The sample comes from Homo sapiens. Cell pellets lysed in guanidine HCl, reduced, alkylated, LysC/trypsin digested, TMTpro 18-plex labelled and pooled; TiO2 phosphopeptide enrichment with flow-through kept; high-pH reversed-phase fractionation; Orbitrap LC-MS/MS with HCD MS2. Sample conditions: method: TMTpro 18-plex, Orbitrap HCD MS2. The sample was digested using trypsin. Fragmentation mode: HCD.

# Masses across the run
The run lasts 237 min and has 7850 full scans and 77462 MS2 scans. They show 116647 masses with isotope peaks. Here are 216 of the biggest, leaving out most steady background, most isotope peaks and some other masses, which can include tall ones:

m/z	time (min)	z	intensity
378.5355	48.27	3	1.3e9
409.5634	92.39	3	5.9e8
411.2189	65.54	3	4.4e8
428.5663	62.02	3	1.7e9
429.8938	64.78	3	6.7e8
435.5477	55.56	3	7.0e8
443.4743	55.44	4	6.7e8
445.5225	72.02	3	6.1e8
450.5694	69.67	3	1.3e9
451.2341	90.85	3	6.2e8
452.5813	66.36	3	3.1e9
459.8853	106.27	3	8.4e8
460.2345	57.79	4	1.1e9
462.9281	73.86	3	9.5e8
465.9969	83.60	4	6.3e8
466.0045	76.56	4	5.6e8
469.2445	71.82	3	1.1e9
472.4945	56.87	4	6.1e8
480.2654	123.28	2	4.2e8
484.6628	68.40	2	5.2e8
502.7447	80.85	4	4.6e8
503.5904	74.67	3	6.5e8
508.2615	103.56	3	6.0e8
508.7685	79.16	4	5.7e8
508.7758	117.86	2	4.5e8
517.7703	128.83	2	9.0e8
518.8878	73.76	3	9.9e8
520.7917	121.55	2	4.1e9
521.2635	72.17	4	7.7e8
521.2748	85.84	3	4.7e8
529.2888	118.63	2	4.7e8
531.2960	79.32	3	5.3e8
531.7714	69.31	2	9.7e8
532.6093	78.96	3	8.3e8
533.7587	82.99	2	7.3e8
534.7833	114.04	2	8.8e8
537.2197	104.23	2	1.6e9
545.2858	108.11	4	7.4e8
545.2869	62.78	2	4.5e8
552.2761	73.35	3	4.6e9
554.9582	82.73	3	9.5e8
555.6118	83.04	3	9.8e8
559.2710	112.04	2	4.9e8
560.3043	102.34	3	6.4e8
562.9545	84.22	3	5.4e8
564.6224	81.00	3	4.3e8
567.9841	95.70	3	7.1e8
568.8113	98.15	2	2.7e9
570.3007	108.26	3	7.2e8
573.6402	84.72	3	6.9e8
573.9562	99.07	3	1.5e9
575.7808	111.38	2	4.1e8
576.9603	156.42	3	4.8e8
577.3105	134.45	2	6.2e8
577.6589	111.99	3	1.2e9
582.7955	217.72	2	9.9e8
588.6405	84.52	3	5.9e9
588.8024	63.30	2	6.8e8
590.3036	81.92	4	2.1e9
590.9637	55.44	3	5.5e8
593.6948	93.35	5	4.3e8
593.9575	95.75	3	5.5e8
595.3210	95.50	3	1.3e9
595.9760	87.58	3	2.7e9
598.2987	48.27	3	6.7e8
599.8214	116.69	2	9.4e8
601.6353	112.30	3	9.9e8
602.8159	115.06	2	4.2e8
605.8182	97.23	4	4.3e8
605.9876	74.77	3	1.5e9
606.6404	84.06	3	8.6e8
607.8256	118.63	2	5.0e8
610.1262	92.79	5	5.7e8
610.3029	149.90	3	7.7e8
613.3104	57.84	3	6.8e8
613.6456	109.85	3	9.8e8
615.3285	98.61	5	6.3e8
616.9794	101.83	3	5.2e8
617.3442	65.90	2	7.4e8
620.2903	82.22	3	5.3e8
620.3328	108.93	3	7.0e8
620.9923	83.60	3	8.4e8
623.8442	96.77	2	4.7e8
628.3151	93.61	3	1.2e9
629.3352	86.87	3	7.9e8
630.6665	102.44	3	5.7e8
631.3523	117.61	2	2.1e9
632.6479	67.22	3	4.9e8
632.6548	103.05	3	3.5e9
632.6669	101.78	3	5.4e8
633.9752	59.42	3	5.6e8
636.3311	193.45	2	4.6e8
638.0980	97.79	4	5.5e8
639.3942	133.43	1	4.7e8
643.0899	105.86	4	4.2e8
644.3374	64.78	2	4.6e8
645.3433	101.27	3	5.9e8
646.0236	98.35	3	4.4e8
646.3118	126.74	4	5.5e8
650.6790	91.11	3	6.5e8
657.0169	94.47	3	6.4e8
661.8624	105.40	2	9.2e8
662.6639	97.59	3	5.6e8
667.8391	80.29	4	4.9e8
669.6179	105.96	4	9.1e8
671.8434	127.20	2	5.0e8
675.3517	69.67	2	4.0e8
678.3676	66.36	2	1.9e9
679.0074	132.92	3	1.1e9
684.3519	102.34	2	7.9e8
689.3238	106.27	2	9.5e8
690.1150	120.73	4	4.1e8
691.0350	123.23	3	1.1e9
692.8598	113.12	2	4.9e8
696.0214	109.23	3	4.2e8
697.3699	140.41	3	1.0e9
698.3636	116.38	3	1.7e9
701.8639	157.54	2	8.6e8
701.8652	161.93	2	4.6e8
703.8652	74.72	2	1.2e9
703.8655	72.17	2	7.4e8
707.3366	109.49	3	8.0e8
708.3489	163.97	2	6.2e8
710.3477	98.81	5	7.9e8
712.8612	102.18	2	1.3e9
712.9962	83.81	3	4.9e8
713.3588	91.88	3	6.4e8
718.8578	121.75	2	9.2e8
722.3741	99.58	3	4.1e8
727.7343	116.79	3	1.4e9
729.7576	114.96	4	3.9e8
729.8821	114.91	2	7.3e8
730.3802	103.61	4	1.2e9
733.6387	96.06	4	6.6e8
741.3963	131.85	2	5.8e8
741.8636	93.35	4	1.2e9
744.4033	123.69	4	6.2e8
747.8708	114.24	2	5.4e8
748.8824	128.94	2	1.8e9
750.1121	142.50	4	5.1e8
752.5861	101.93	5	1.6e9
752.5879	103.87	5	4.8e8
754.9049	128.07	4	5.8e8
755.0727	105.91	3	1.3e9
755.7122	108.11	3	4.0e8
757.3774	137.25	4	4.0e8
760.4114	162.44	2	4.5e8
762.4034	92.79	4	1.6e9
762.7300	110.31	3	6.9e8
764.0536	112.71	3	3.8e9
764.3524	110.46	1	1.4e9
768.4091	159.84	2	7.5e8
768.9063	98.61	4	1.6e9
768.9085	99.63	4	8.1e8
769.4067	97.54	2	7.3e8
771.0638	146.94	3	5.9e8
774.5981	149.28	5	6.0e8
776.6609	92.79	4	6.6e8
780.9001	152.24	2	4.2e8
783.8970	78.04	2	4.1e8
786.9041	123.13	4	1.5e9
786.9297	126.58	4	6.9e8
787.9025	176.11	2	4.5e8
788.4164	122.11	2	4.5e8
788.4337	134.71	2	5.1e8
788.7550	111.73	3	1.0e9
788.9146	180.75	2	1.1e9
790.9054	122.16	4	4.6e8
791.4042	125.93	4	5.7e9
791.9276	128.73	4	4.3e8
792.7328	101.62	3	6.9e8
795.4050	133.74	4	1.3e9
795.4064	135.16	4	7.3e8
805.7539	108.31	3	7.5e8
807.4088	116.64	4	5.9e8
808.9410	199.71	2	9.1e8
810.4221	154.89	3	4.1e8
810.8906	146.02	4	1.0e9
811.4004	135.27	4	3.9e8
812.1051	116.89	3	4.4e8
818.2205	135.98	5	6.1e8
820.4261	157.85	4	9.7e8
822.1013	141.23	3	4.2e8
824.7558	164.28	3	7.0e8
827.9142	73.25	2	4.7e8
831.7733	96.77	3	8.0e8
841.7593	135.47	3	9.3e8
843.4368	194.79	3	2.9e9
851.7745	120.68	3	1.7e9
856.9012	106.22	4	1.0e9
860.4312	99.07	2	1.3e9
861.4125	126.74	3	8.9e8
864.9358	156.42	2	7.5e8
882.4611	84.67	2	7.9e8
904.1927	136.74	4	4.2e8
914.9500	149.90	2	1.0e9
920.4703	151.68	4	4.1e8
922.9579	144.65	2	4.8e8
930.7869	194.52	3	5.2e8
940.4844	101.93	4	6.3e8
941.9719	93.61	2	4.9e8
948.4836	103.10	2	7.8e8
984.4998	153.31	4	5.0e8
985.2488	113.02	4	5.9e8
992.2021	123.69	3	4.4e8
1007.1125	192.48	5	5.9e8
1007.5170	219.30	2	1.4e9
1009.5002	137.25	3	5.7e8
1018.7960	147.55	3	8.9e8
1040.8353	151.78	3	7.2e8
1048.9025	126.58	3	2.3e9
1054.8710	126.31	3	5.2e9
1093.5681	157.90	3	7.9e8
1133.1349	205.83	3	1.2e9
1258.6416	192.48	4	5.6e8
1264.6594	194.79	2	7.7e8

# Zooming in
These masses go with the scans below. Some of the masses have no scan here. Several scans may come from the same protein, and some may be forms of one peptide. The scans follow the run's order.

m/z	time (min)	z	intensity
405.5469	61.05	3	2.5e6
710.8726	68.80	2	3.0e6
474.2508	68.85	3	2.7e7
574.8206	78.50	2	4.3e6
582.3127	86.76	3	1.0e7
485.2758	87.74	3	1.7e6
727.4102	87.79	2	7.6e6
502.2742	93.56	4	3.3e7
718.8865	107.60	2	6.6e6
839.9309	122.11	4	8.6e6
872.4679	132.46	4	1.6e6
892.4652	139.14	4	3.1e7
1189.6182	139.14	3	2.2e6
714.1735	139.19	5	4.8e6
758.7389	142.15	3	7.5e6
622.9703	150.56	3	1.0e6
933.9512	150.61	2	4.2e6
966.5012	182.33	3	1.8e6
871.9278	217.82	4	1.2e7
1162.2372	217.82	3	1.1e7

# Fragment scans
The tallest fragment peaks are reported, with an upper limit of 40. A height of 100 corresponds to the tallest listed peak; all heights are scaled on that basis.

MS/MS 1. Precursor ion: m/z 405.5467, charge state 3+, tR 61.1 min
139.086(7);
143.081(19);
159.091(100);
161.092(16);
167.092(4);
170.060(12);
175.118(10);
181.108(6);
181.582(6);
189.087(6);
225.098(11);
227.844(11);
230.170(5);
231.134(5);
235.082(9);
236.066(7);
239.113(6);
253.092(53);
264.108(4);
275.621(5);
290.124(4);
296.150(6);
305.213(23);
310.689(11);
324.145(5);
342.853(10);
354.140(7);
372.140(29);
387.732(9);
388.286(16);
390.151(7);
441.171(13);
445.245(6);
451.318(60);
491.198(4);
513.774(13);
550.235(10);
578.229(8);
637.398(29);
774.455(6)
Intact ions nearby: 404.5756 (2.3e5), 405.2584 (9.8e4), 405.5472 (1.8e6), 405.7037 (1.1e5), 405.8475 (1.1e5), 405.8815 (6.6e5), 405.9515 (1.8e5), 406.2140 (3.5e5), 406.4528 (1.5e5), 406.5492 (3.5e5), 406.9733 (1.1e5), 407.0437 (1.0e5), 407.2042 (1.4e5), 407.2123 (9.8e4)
Peak assignments: imm W = 159.09; y1 = 451.32; internal-HD = 253.09; y2 = 637.40; whole tag = 305.21; a2 = 161.09; y5^2+ = 513.77; b4 = 441.17; y2-17^2+ = 310.69; internal-HD-28 = 225.10; y5^3+ = 342.85; a5 = 550.24; y3^2+ = 387.73; b5 = 578.23; internal-THD = 354.14; internal-HDH = 390.15; internal-TH = 239.11; y4^2+ = 445.25; y3 = 774.46; internal-HW-28 = 296.15; b2 = 189.09; internal-HW = 324.15; internal-THDH = 491.20
Peptide candidates:
- STHDHWK[TMTpro] 99%
Source protein: Inorganic pyrophosphatase (PPA1, Q15181)

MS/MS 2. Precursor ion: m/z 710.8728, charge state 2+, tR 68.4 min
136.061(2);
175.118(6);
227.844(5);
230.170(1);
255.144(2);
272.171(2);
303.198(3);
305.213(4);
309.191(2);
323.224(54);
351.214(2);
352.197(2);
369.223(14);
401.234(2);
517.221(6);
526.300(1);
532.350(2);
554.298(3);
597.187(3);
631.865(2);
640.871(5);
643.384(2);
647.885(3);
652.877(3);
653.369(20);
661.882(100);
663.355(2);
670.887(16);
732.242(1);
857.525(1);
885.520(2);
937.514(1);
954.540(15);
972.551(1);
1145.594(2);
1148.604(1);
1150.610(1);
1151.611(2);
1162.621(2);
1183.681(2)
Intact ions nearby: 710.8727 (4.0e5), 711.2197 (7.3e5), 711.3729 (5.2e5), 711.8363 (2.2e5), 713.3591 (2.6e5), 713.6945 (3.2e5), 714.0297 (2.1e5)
Peak assignments: p-98^2+ = 661.88; b6-98 = 954.54; y3 = 369.22; y1 = 175.12; whole tag = 305.21; y6-98 = 663.36; y2-17 = 255.14; y3-18 = 351.21; y3-17 = 352.20; b3-17 = 643.38; b2 = 532.35; y2 = 272.17; b5 = 885.52; b7-98^2+ = 526.30; a5 = 857.53
Peptide candidates:
- [TMTpro]-ARQPQS[Phospho]PPR 99%
Source protein: Pericentrin (PCNT, O95613)

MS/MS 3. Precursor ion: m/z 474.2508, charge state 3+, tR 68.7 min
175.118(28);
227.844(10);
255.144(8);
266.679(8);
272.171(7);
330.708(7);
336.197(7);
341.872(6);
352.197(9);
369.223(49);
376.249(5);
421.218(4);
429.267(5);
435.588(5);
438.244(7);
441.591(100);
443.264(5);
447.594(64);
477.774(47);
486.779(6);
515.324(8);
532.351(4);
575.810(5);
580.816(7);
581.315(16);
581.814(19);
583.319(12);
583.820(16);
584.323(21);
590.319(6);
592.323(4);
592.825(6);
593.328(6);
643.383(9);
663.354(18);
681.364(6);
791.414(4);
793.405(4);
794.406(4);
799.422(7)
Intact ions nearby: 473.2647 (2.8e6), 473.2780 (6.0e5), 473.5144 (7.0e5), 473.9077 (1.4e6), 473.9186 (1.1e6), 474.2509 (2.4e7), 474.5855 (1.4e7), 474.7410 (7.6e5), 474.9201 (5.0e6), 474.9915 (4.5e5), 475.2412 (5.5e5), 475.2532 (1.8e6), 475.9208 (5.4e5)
The same neutral mass as scan 2, at another charge and at about the same time. Shared peaks include scan 2's b2, y1, y2 and y3.
Peak assignments: p-98^3+ = 441.59; y3 = 369.22; b6-98^2+ = 477.77; y1 = 175.12; y6-98 = 663.35; y3-17 = 352.20; b3-17 = 643.38; b2^2+ = 266.68; b2-17 = 515.32; y2-17 = 255.14; b3^2+ = 330.71; y4-98 = 438.24; y2 = 272.17; b1 = 376.25; b5^2+ = 443.26; y7-98 = 791.41; b2 = 532.35
Peptide candidates:
- [TMTpro]-ARQPQS[Phospho]PPR 99%
Source protein: Pericentrin (PCNT, O95613)

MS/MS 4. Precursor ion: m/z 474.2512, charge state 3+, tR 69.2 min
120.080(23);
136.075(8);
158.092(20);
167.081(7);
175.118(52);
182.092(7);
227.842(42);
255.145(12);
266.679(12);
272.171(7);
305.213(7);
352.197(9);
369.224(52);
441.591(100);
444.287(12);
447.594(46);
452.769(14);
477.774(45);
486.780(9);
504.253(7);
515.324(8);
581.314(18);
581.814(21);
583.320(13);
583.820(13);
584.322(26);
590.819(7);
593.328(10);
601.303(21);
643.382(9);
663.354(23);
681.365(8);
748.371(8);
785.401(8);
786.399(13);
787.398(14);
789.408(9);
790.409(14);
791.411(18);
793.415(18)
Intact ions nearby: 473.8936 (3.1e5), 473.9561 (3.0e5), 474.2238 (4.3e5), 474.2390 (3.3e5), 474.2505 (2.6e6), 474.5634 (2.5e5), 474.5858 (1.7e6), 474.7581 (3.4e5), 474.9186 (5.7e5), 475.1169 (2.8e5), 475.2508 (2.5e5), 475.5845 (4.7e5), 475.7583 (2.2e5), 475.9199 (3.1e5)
Same neutral mass as scan 2, at another charge. Recurring here: scan 2's y1, y2 and y3.
Peak assignments: p-98^3+ = 441.59; y3 = 369.22; y1 = 175.12; b6-98^2+ = 477.77; y6-98 = 663.35; y1-17 = 158.09; y7-98 = 791.41; b2^2+ = 266.68; y2-17 = 255.15; b3-17 = 643.38; y3-17 = 352.20; b2-17 = 515.32; whole tag = 305.21; y2 = 272.17
Peptide candidates:
- [TMTpro]-ARQPQS[Phospho]PPR 99%
Source protein: Pericentrin (PCNT, O95613)

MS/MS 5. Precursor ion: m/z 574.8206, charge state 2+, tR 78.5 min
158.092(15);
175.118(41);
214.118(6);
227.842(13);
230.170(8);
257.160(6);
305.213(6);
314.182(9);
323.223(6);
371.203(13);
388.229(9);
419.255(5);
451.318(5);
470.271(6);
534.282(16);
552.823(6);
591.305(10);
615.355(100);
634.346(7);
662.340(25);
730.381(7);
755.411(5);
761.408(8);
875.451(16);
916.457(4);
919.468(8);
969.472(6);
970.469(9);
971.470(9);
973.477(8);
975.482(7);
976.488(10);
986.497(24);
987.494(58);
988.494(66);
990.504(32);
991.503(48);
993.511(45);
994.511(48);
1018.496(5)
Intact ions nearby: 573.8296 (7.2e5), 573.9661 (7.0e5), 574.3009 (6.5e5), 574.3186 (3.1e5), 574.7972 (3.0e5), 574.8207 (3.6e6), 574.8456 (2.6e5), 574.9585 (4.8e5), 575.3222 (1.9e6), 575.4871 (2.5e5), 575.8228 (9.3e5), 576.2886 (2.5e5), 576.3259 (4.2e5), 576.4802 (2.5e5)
Peak assignments: y7 = 615.36; y1 = 175.12; b4 = 662.34; b2 = 534.28; b7 = 875.45; y1-17 = 158.09; y4-17 = 371.20; b3 = 591.31; y4 = 388.23; y3-17 = 314.18; b5 = 761.41; a4 = 634.35; y8 = 730.38; whole tag = 305.21; internal-VGG = 214.12; y2-17 = 257.16; y5-17 = 470.27; b1 = 419.26
Peptide candidates:
- [TMTpro]-NDGAVGGVR 99%
Source protein: CAP-Gly domain-containing linker protein 2 (CLIP2, Q9UDT6)

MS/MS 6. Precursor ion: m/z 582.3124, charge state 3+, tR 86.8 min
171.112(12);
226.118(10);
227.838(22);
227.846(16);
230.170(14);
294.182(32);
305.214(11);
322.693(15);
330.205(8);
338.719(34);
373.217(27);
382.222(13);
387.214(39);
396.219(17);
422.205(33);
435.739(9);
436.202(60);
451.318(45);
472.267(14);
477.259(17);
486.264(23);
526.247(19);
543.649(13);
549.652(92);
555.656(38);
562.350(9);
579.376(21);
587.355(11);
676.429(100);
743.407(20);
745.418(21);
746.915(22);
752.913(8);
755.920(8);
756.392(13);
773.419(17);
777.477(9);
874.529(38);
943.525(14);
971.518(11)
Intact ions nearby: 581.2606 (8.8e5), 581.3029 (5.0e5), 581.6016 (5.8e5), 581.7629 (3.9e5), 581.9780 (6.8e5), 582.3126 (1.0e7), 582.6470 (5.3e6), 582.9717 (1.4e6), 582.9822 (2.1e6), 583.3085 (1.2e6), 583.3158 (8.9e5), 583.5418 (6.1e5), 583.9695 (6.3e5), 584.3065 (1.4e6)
Peak assignments: y3 = 676.43; p-98^3+ = 549.65; b5^2+ = 436.20; y1 = 451.32; b5-98^2+ = 387.21; y5 = 874.53; y3^2+ = 338.72; b3-98^2+ = 294.18; b7-98^2+ = 486.26; y2 = 579.38; b7-18^2+ = 526.25; b5-98 = 773.42; b4-98^2+ = 322.69; whole tag = 305.21; b7-98 = 971.52; b3-98 = 587.36; internal-PQ = 226.12; y4 = 777.48; y2-17 = 562.35; b6-98^2+ = 435.74; y3-17^2+ = 330.21
Peptide candidates:
- [TMTpro]-RGS[Phospho]GEPTPQK[TMTpro] 99%
Source protein: Pecanex-like protein 3 (PCNX3, Q9H6A9)

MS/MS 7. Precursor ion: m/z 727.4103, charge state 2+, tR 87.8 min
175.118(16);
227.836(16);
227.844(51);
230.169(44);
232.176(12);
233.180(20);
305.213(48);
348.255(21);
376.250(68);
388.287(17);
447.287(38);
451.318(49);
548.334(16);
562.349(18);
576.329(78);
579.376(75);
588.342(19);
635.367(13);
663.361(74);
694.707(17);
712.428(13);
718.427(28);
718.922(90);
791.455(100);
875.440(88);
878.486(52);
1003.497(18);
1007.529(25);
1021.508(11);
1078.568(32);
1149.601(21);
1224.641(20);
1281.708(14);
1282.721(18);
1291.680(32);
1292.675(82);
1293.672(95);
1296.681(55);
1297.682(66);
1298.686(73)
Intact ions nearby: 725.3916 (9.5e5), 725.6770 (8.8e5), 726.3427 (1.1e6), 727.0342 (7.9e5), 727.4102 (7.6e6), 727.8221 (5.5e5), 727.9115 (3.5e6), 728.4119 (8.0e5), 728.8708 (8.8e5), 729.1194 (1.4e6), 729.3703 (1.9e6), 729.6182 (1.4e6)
Peak assignments: y4 = 791.46; b6 = 875.44; b3 = 576.33; y2 = 579.38; b4 = 663.36; b1 = 376.25; y5 = 878.49; y1 = 451.32; whole tag = 305.21; b2 = 447.29; y7 = 1078.57; y6 = 1007.53; a1 = 348.26; y2-17 = 562.35; b7 = 1003.50; a3 = 548.33; a4 = 635.37
Peptide candidates:
- [TMTpro]-AAESPDQK[TMTpro] 99%
Source protein: Monocarboxylate transporter 1 (SLC16A1, P53985)

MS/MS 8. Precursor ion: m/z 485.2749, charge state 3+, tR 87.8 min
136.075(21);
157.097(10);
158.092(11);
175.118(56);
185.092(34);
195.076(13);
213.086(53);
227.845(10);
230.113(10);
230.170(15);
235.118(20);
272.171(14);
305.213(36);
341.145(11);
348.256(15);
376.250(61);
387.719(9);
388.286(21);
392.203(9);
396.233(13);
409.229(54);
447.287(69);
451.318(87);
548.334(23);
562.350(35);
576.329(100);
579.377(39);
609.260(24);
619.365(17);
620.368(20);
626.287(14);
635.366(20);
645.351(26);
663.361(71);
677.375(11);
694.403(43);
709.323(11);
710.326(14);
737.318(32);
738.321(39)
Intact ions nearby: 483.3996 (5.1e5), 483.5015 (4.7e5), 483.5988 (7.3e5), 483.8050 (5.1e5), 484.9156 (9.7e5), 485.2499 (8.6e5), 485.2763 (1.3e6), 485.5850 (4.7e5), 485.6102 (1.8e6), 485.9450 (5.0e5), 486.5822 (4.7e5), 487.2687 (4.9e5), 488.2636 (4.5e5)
Same neutral mass as scan 7, at another charge and at about the same time. The peaks in common include that scan's b1, b2, b3, b4, y1 and y2.
Peak assignments: b3 = 576.33; y1 = 451.32; b4 = 663.36; b2 = 447.29; b1 = 376.25; internal-PD = 213.09; y3 = 694.40; y2 = 579.38; whole tag = 305.21; y2-17 = 562.35; internal-SP = 185.09; b4-18 = 645.35; a3 = 548.33; a4 = 635.37; a1 = 348.26; y4^2+ = 396.23; internal-PDQ = 341.15; y3-17 = 677.38; internal-SP-28 = 157.10; y4-17^2+ = 387.72
Peptide candidates:
- [TMTpro]-AAESPDQK[TMTpro] 99%
Source protein: Monocarboxylate transporter 1 (SLC16A1, P53985)

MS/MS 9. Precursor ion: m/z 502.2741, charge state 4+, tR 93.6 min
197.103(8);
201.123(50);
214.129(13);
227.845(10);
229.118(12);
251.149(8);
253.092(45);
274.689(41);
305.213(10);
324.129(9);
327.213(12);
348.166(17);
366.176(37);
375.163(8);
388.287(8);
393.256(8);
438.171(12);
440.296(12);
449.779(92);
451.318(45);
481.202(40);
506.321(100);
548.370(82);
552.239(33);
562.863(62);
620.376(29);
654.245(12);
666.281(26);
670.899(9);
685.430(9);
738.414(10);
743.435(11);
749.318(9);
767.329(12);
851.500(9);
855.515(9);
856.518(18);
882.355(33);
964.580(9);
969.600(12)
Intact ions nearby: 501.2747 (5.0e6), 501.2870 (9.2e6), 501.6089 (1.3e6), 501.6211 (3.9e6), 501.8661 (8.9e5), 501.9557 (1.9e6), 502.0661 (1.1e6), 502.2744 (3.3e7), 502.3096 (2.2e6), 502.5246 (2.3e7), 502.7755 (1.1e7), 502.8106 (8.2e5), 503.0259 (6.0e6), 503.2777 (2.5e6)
Peak assignments: y6^2+ = 506.32; y5^2+ = 449.78; y2 = 548.37; y7^2+ = 562.86; a2 = 201.12; y1 = 451.32; internal-HD = 253.09; y2^2+ = 274.69; b4 = 481.20; b3 = 366.18; b5 = 552.24; b8 = 882.36; y8^2+ = 620.38; b6 = 666.28; b3-18 = 348.17; internal-GR = 214.13; b7 = 767.33; internal-IGR = 327.21; b2 = 229.12; internal-LIGR = 440.30; internal-HDAN = 438.17; whole tag = 305.21; b7-18 = 749.32; y9^2+ = 670.90; internal-HDA = 324.13; y3 = 685.43; b7-18^2+ = 375.16; internal-LH = 251.15
Peptide candidates:
- DLHDANTDLIGRHPK[TMTpro] 99%
Source protein: Monocarboxylate transporter 1 (SLC16A1, P53985)

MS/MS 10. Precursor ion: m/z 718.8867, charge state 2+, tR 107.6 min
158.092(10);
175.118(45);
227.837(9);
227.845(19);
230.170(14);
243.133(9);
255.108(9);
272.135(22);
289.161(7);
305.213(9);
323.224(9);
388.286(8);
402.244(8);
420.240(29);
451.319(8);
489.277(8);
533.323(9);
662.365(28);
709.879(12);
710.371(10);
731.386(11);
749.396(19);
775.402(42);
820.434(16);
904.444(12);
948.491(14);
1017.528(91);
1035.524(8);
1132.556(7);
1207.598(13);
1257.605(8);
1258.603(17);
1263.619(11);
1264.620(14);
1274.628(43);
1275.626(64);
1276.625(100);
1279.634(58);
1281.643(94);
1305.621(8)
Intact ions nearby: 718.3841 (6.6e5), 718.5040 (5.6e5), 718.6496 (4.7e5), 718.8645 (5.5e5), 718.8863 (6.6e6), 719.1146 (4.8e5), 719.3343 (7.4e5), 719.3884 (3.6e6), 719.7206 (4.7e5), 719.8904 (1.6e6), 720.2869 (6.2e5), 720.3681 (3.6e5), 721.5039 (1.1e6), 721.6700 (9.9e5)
Peak assignments: y9 = 1017.53; y1 = 175.12; y7 = 775.40; b1 = 420.24; b3 = 662.37; y2-17 = 272.14; b4 = 749.40; b5 = 820.43; b6 = 948.49; y8 = 904.44; p-18^2+ = 709.88; b4-18 = 731.39; y1-17 = 158.09; p-17^2+ = 710.37; b2 = 533.32; whole tag = 305.21; internal-LE = 243.13; y3 = 402.24; b7 = 1035.52; y4 = 489.28; y2 = 289.16
Peptide candidates:
- [TMTpro]-DLESAQSLNR 99%
Source protein: Protein jagged-1 (JAG1, P78504)

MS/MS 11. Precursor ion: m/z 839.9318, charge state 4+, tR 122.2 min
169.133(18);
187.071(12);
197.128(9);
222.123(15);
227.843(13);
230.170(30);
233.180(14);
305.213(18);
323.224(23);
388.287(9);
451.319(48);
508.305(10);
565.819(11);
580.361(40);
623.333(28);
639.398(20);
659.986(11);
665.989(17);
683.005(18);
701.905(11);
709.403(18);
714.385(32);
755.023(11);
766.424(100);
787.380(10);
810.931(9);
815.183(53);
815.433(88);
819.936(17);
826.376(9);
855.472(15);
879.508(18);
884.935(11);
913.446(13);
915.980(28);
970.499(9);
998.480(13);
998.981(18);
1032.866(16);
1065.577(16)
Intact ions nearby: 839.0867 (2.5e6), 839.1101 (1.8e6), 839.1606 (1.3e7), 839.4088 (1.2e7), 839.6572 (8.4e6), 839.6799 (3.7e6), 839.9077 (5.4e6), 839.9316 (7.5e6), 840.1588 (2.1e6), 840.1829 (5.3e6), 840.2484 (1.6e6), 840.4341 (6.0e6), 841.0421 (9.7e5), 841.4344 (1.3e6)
Peak assignments: p-98^4+ 13C = 815.43; p-98^4+ = 815.18; y1 = 451.32; b7-98^2+ = 714.39; y11^2+ = 915.98; b5^2+ = 623.33; y3 = 639.40; whole tag = 305.21; y5 = 855.47; b4^2+ = 565.82; y7^2+ = 701.91; b3^2+ = 508.31; y6 = 970.50
Peptide candidates:
- [TMTpro]-K[TMTpro]YDDDIS[Phospho]PSEDK[TMTpro]DTDSTK[TMTpro] selected as M+1 98%
Source protein: Kinesin light chain 1 (KLC1, Q07866)

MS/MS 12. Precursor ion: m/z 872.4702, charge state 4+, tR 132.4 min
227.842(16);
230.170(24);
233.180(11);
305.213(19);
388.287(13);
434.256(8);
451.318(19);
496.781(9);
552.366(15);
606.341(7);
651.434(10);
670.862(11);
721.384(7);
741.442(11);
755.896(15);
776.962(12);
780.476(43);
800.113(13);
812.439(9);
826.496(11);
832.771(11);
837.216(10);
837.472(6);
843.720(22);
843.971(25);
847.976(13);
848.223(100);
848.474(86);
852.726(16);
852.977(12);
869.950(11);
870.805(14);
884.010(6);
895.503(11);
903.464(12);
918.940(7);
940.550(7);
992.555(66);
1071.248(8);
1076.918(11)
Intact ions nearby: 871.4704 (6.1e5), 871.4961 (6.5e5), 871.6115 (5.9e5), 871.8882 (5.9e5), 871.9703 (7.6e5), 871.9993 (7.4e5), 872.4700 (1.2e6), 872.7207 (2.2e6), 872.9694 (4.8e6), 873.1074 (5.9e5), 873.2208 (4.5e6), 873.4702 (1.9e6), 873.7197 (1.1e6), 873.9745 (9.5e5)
Peak assignments: y4 = 780.48; whole tag = 305.21; y1 = 451.32; b8-98^2+ = 755.90; y2 = 552.37; p-98^4+ = 847.98; b6^2+ = 670.86; b14^3+ = 832.77; b10-98^2+ = 869.95; y3 = 651.43; b9-98^2+ = 812.44; b1 = 434.26; b10^2+ = 918.94; b5^2+ = 606.34; b7^2+ = 721.38
Peptide candidates:
- [TMTpro]-ESK[TMTpro]EEETS[Phospho]IDVAGK[TMTpro]PNEVTK[TMTpro] 90%
- [TMTpro]-ESK[TMTpro]EEET[Phospho]SIDVAGK[TMTpro]PNEVTK[TMTpro] 5%
Source protein: Monocarboxylate transporter 1 (SLC16A1, P53985)

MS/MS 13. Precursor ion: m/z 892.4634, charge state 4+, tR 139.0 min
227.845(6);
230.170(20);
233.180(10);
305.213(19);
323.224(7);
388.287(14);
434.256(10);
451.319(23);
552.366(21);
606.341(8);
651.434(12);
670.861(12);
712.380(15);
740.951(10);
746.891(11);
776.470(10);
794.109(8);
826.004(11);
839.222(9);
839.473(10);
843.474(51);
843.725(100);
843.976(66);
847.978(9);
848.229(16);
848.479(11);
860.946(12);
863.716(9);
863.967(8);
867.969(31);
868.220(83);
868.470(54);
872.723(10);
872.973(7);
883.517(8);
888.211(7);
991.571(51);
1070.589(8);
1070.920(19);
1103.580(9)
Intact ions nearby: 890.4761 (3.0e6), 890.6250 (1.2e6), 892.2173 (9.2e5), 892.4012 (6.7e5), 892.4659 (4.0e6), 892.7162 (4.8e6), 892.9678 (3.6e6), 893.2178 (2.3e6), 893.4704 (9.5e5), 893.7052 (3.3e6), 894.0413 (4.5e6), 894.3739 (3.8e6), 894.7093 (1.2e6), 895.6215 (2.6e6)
Against scan 12, this peptide measures about 79.97 Da heavier. Recurring here: that scan's b1, b5^2+, b6^2+, y1, y2 and y3.
Peak assignments: p-98^4+ 13C = 868.22; p-98^4+ 13C2 = 868.47; y6 = 991.57; p-98^4+ = 867.97; y1 = 451.32; y2 = 552.37; whole tag = 305.21; b7-98^2+ = 712.38; y3 = 651.43; b6^2+ = 670.86; y10^2+ = 826.00; y9^2+ = 776.47; b1 = 434.26; y8^2+ = 740.95; y11^2+ = 883.52; b5^2+ = 606.34; p-17^4+ = 888.21
Peptide candidates:
- [TMTpro]-ESK[TMTpro]EEET[Phospho]S[Phospho]IDVAGK[TMTpro]PNEVTK[TMTpro] 95%
Source protein: Monocarboxylate transporter 1 (SLC16A1, P53985)

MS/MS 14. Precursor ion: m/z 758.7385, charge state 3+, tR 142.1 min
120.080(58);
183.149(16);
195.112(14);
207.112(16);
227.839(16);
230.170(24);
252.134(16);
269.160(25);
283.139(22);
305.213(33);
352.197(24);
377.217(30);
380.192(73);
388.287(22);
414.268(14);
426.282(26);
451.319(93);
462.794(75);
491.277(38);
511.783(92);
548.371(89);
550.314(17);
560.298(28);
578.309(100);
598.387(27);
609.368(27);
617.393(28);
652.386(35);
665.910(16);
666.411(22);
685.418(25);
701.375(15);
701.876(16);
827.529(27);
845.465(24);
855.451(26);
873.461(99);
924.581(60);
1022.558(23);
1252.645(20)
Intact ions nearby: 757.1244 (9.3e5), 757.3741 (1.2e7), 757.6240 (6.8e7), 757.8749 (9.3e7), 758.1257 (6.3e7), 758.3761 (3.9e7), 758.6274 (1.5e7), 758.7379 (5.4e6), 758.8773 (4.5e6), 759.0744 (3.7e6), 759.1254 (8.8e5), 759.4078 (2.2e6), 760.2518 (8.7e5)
Peak assignments: b3 = 578.31; b6 = 873.46; y1 = 451.32; y6^2+ = 511.78; y2 = 548.37; y6-98^2+ = 462.79; internal-PPGQ = 380.19; y6-98 = 924.58; b2 = 491.28; y10-98^2+ = 652.39; whole tag = 305.21; y3-98 = 617.39; b3-18 = 560.30; y5-98 = 827.53; b6-18 = 855.45; a6 = 845.47; y6 = 1022.56; internal-PGQ = 283.14; b10 = 1252.65; a3 = 550.31; y10^2+ 13C = 701.88; internal-PPG = 252.13; y10^2+ = 701.38; y5-98^2+ = 414.27; internal-PP = 195.11
Peptide candidates:
- [TMTpro]-GESPPTPPGQPPIS[Phospho]PK[TMTpro] 99%
Source protein: Phosphatidylinositol 3,4,5-trisphosphate 5-phosphatase 1 (INPP5D, Q92835)

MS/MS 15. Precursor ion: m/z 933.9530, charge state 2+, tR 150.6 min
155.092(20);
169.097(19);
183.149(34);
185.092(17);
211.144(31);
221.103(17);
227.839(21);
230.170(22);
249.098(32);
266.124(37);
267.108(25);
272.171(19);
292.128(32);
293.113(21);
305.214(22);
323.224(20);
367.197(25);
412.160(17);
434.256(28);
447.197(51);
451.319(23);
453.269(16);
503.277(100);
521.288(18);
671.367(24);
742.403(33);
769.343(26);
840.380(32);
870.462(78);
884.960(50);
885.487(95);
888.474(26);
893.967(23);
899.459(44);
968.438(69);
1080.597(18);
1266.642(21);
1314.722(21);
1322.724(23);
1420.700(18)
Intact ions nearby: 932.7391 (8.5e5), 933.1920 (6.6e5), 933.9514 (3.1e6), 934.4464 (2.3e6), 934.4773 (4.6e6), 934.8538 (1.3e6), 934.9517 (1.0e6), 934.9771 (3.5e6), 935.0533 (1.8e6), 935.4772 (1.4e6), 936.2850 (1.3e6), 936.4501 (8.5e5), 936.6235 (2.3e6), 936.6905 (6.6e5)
Peak assignments: b2-98 = 503.28; b6-98 = 870.46; b6 = 968.44; y3 = 447.20; p-98^2+ = 884.96; y7 = 899.46; internal-HQ = 266.12; internal-PL-28 = 183.15; b5-98 = 742.40; internal-EH-18 = 249.10; y2-18 = 292.13; b5 = 840.38; internal-PL = 211.14; b1 = 434.26; b4 = 769.34; internal-EH = 267.11; b4-98 = 671.37; b10-98 = 1322.72; whole tag = 305.21; y11 = 1266.64; y2-17 = 293.11; internal-PA = 169.10; b8-98 = 1080.60; b10 = 1420.70; internal-PLLE = 453.27
Peptide candidates:
- [TMTpro]-ES[Phospho]PAAQPLLEHQY 99%
Source protein: Pecanex-like protein 3 (PCNX3, Q9H6A9)

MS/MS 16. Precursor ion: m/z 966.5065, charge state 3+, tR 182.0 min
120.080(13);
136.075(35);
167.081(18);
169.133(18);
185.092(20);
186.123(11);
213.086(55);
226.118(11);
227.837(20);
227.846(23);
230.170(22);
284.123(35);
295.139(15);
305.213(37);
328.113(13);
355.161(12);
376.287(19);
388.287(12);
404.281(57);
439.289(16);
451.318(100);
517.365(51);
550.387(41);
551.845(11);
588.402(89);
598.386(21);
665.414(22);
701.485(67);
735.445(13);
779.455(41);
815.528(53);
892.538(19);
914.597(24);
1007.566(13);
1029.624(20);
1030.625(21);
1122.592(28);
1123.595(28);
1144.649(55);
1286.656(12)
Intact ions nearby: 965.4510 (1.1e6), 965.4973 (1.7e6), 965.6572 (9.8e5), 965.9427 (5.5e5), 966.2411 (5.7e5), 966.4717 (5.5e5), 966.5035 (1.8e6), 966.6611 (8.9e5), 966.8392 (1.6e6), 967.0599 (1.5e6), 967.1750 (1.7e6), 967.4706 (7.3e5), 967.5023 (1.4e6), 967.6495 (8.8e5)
Peak assignments: y1 = 451.32; b3 = 588.40; b4 = 701.49; b1 = 404.28; internal-DP = 213.09; b8 = 1144.65; b5 = 815.53; b2 = 517.37; y2 = 550.39; y4 = 779.46; whole tag = 305.21; imm Y = 136.08; internal-PDA = 284.12; y7 13C = 1123.60; y7 = 1122.59; b6 = 914.60; y3 = 665.41; b7 13C = 1030.63; b7 = 1029.62; internal-DP-28 = 185.09; y5 = 892.54; a1 = 376.29; y6 = 1007.57; internal-DDP = 328.11; internal-PDAA = 355.16
Peptide candidates:
- [TMTpro]-VIAINVDDPDAANYN[Deamidated]DINDVK[TMTpro] 95%
Source protein: Inorganic pyrophosphatase (PPA1, Q15181)

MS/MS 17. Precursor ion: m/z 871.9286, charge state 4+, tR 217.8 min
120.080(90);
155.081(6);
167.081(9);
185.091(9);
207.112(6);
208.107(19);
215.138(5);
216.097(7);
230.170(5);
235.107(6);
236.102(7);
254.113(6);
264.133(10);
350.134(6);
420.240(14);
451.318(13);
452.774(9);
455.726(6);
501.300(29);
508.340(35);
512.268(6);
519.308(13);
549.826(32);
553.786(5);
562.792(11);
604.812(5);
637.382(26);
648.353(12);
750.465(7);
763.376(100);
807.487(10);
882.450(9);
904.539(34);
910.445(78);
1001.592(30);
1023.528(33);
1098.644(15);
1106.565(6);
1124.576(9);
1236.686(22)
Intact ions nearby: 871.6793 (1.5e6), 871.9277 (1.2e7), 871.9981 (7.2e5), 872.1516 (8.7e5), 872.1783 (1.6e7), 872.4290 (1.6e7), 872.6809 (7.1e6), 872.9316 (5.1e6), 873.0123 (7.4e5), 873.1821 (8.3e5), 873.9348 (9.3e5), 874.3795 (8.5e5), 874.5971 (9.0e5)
Peak assignments: b4 = 763.38; imm F = 120.08; b5 = 910.45; y2 = 508.34; y6 = 904.54; b6 = 1023.53; y8^2+ = 549.83; y7 = 1001.59; y7^2+ = 501.30; y3 = 637.38; y8 = 1098.64; b1 = 420.24; y1 = 451.32; b2 = 519.31; b3 = 648.35; y5 = 807.49; a5 = 882.45; b7 = 1124.58; y6^2+ = 452.77; y4 = 750.47; internal-SQ = 216.10; internal-SF-28 = 207.11; internal-SF = 235.11; internal-SFD = 350.13; b7-18 = 1106.57; internal-PG = 155.08; internal-IT = 215.14
Peptide candidates:
- [TMTpro]-DVEDFITTSFDSQETLSS[Phospho]PPPGLEGK[TMTpro] 30%
- [TMTpro]-DVEDFITTS[Phospho]FDSQETLSSPPPGLEGK[TMTpro] 25%
- [TMTpro]-DVEDFITTSFDS[Phospho]QETLSSPPPGLEGK[TMTpro] 15%
- [TMTpro]-DVEDFITTSFDSQETLS[Phospho]SPPPGLEGK[TMTpro] 10%
- other 20%
Source protein: Pericentrin (PCNT, O95613)

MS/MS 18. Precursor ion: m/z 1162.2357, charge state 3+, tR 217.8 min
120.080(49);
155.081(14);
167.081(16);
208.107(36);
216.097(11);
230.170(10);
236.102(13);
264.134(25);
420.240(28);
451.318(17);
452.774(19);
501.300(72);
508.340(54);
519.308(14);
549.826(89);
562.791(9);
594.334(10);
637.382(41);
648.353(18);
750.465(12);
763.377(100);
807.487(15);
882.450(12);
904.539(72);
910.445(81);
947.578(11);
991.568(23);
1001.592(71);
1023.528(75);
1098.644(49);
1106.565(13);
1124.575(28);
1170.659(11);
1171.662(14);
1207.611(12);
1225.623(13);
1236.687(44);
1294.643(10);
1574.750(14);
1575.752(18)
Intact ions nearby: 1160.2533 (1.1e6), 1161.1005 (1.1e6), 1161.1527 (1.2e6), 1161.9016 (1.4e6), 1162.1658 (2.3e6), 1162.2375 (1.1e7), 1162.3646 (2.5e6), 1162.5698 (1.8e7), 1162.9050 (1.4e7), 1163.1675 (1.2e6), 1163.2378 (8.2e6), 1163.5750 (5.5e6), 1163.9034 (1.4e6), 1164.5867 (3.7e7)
Peak assignments: b4 = 763.38; y8^2+ = 549.83; b5 = 910.45; b6 = 1023.53; y7^2+ = 501.30; y6 = 904.54; y7 = 1001.59; y2 = 508.34; y8 = 1098.64; imm F = 120.08; y3 = 637.38; b1 = 420.24; b7 = 1124.58; y6^2+ = 452.77; b3 = 648.35; b11 13C = 1575.75; y1 = 451.32; y5 = 807.49; b2 = 519.31; internal-PG = 155.08; b11 = 1574.75; b7-18 = 1106.57; b8 = 1225.62; a5 = 882.45; y4 = 750.47; b8-18 = 1207.61; internal-SQ = 216.10; b9-18 = 1294.64
Peptide candidates:
- [TMTpro]-DVEDFITTSFDSQETLSS[Phospho]PPPGLEGK[TMTpro] 55%
- [TMTpro]-DVEDFITTSFDSQETLS[Phospho]SPPPGLEGK[TMTpro] 30%
- [TMTpro]-DVEDFITTSFDSQET[Phospho]LSSPPPGLEGK[TMTpro] 10%
- [TMTpro]-DVEDFITTSFDS[Phospho]QETLSSPPPGLEGK[TMTpro] 5%
Source protein: Pericentrin (PCNT, O95613)

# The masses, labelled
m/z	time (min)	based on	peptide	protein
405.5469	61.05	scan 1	STHDHWK[TMTpro]	PPA1
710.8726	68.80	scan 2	[TMTpro]-ARQPQS[Phospho]PPR	PCNT
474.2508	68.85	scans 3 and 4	[TMTpro]-ARQPQS[Phospho]PPR	PCNT
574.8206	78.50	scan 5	[TMTpro]-NDGAVGGVR	CLIP2
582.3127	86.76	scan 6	[TMTpro]-RGS[Phospho]GEPTPQK[TMTpro]	PCNX3
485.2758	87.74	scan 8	[TMTpro]-AAESPDQK[TMTpro]	SLC16A1
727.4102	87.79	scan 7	[TMTpro]-AAESPDQK[TMTpro]	SLC16A1
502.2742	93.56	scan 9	DLHDANTDLIGRHPK[TMTpro]	SLC16A1
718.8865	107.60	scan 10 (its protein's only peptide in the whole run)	[TMTpro]-DLESAQSLNR	JAG1 (rests on one peptide)
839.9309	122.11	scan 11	[TMTpro]-K[TMTpro]YDDDIS[Phospho]PSEDK[TMTpro]DTDSTK[TMTpro] selected as M+1	KLC1
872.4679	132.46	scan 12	[TMTpro]-ESK[TMTpro]EEETS[Phospho]IDVAGK[TMTpro]PNEVTK[TMTpro] (site uncertain)	SLC16A1
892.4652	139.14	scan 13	[TMTpro]-ESK[TMTpro]EEET[Phospho]S[Phospho]IDVAGK[TMTpro]PNEVTK[TMTpro]	SLC16A1
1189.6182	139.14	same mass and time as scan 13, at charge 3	[TMTpro]-ESK[TMTpro]EEET[Phospho]S[Phospho]IDVAGK[TMTpro]PNEVTK[TMTpro]	SLC16A1
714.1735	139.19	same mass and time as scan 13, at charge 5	[TMTpro]-ESK[TMTpro]EEET[Phospho]S[Phospho]IDVAGK[TMTpro]PNEVTK[TMTpro]	SLC16A1
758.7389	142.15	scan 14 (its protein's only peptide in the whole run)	[TMTpro]-GESPPTPPGQPPIS[Phospho]PK[TMTpro]	INPP5D (rests on one peptide)
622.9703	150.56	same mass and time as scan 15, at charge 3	[TMTpro]-ES[Phospho]PAAQPLLEHQY	PCNX3
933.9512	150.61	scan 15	[TMTpro]-ES[Phospho]PAAQPLLEHQY	PCNX3
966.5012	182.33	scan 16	[TMTpro]-VIAINVDDPDAANYN[Deamidated]DINDVK[TMTpro]	PPA1
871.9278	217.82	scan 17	[TMTpro]-DVEDFITTSFDSQETLSS[Phospho]PPPGLEGK[TMTpro] (site uncertain)	PCNT
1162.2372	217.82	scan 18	[TMTpro]-DVEDFITTSFDSQETLSS[Phospho]PPPGLEGK[TMTpro] (site uncertain)	PCNT

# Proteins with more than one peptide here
- Scans 1 and 16: 2 peptides of Inorganic pyrophosphatase (PPA1, Q15181). These scans cover residues 156-176 and 222-228 of its 289 residues.
- Scans 2, 3, 4, 17 and 18: 2 peptides of Pericentrin (PCNT, O95613). These scans cover residues 2310-2335 and 3237-3245 of its 3336 residues.
- Scans 6 and 15: 2 peptides of Pecanex-like protein 3 (PCNX3, Q9H6A9). These scans cover residues 285-294 and 2022-2034 of its 2034 residues.
- Scans 7, 8, 9, 12 and 13: 3 peptides of Monocarboxylate transporter 1 (SLC16A1, P53985). These scans cover residues 225-239 and 460-487 of its 500 residues.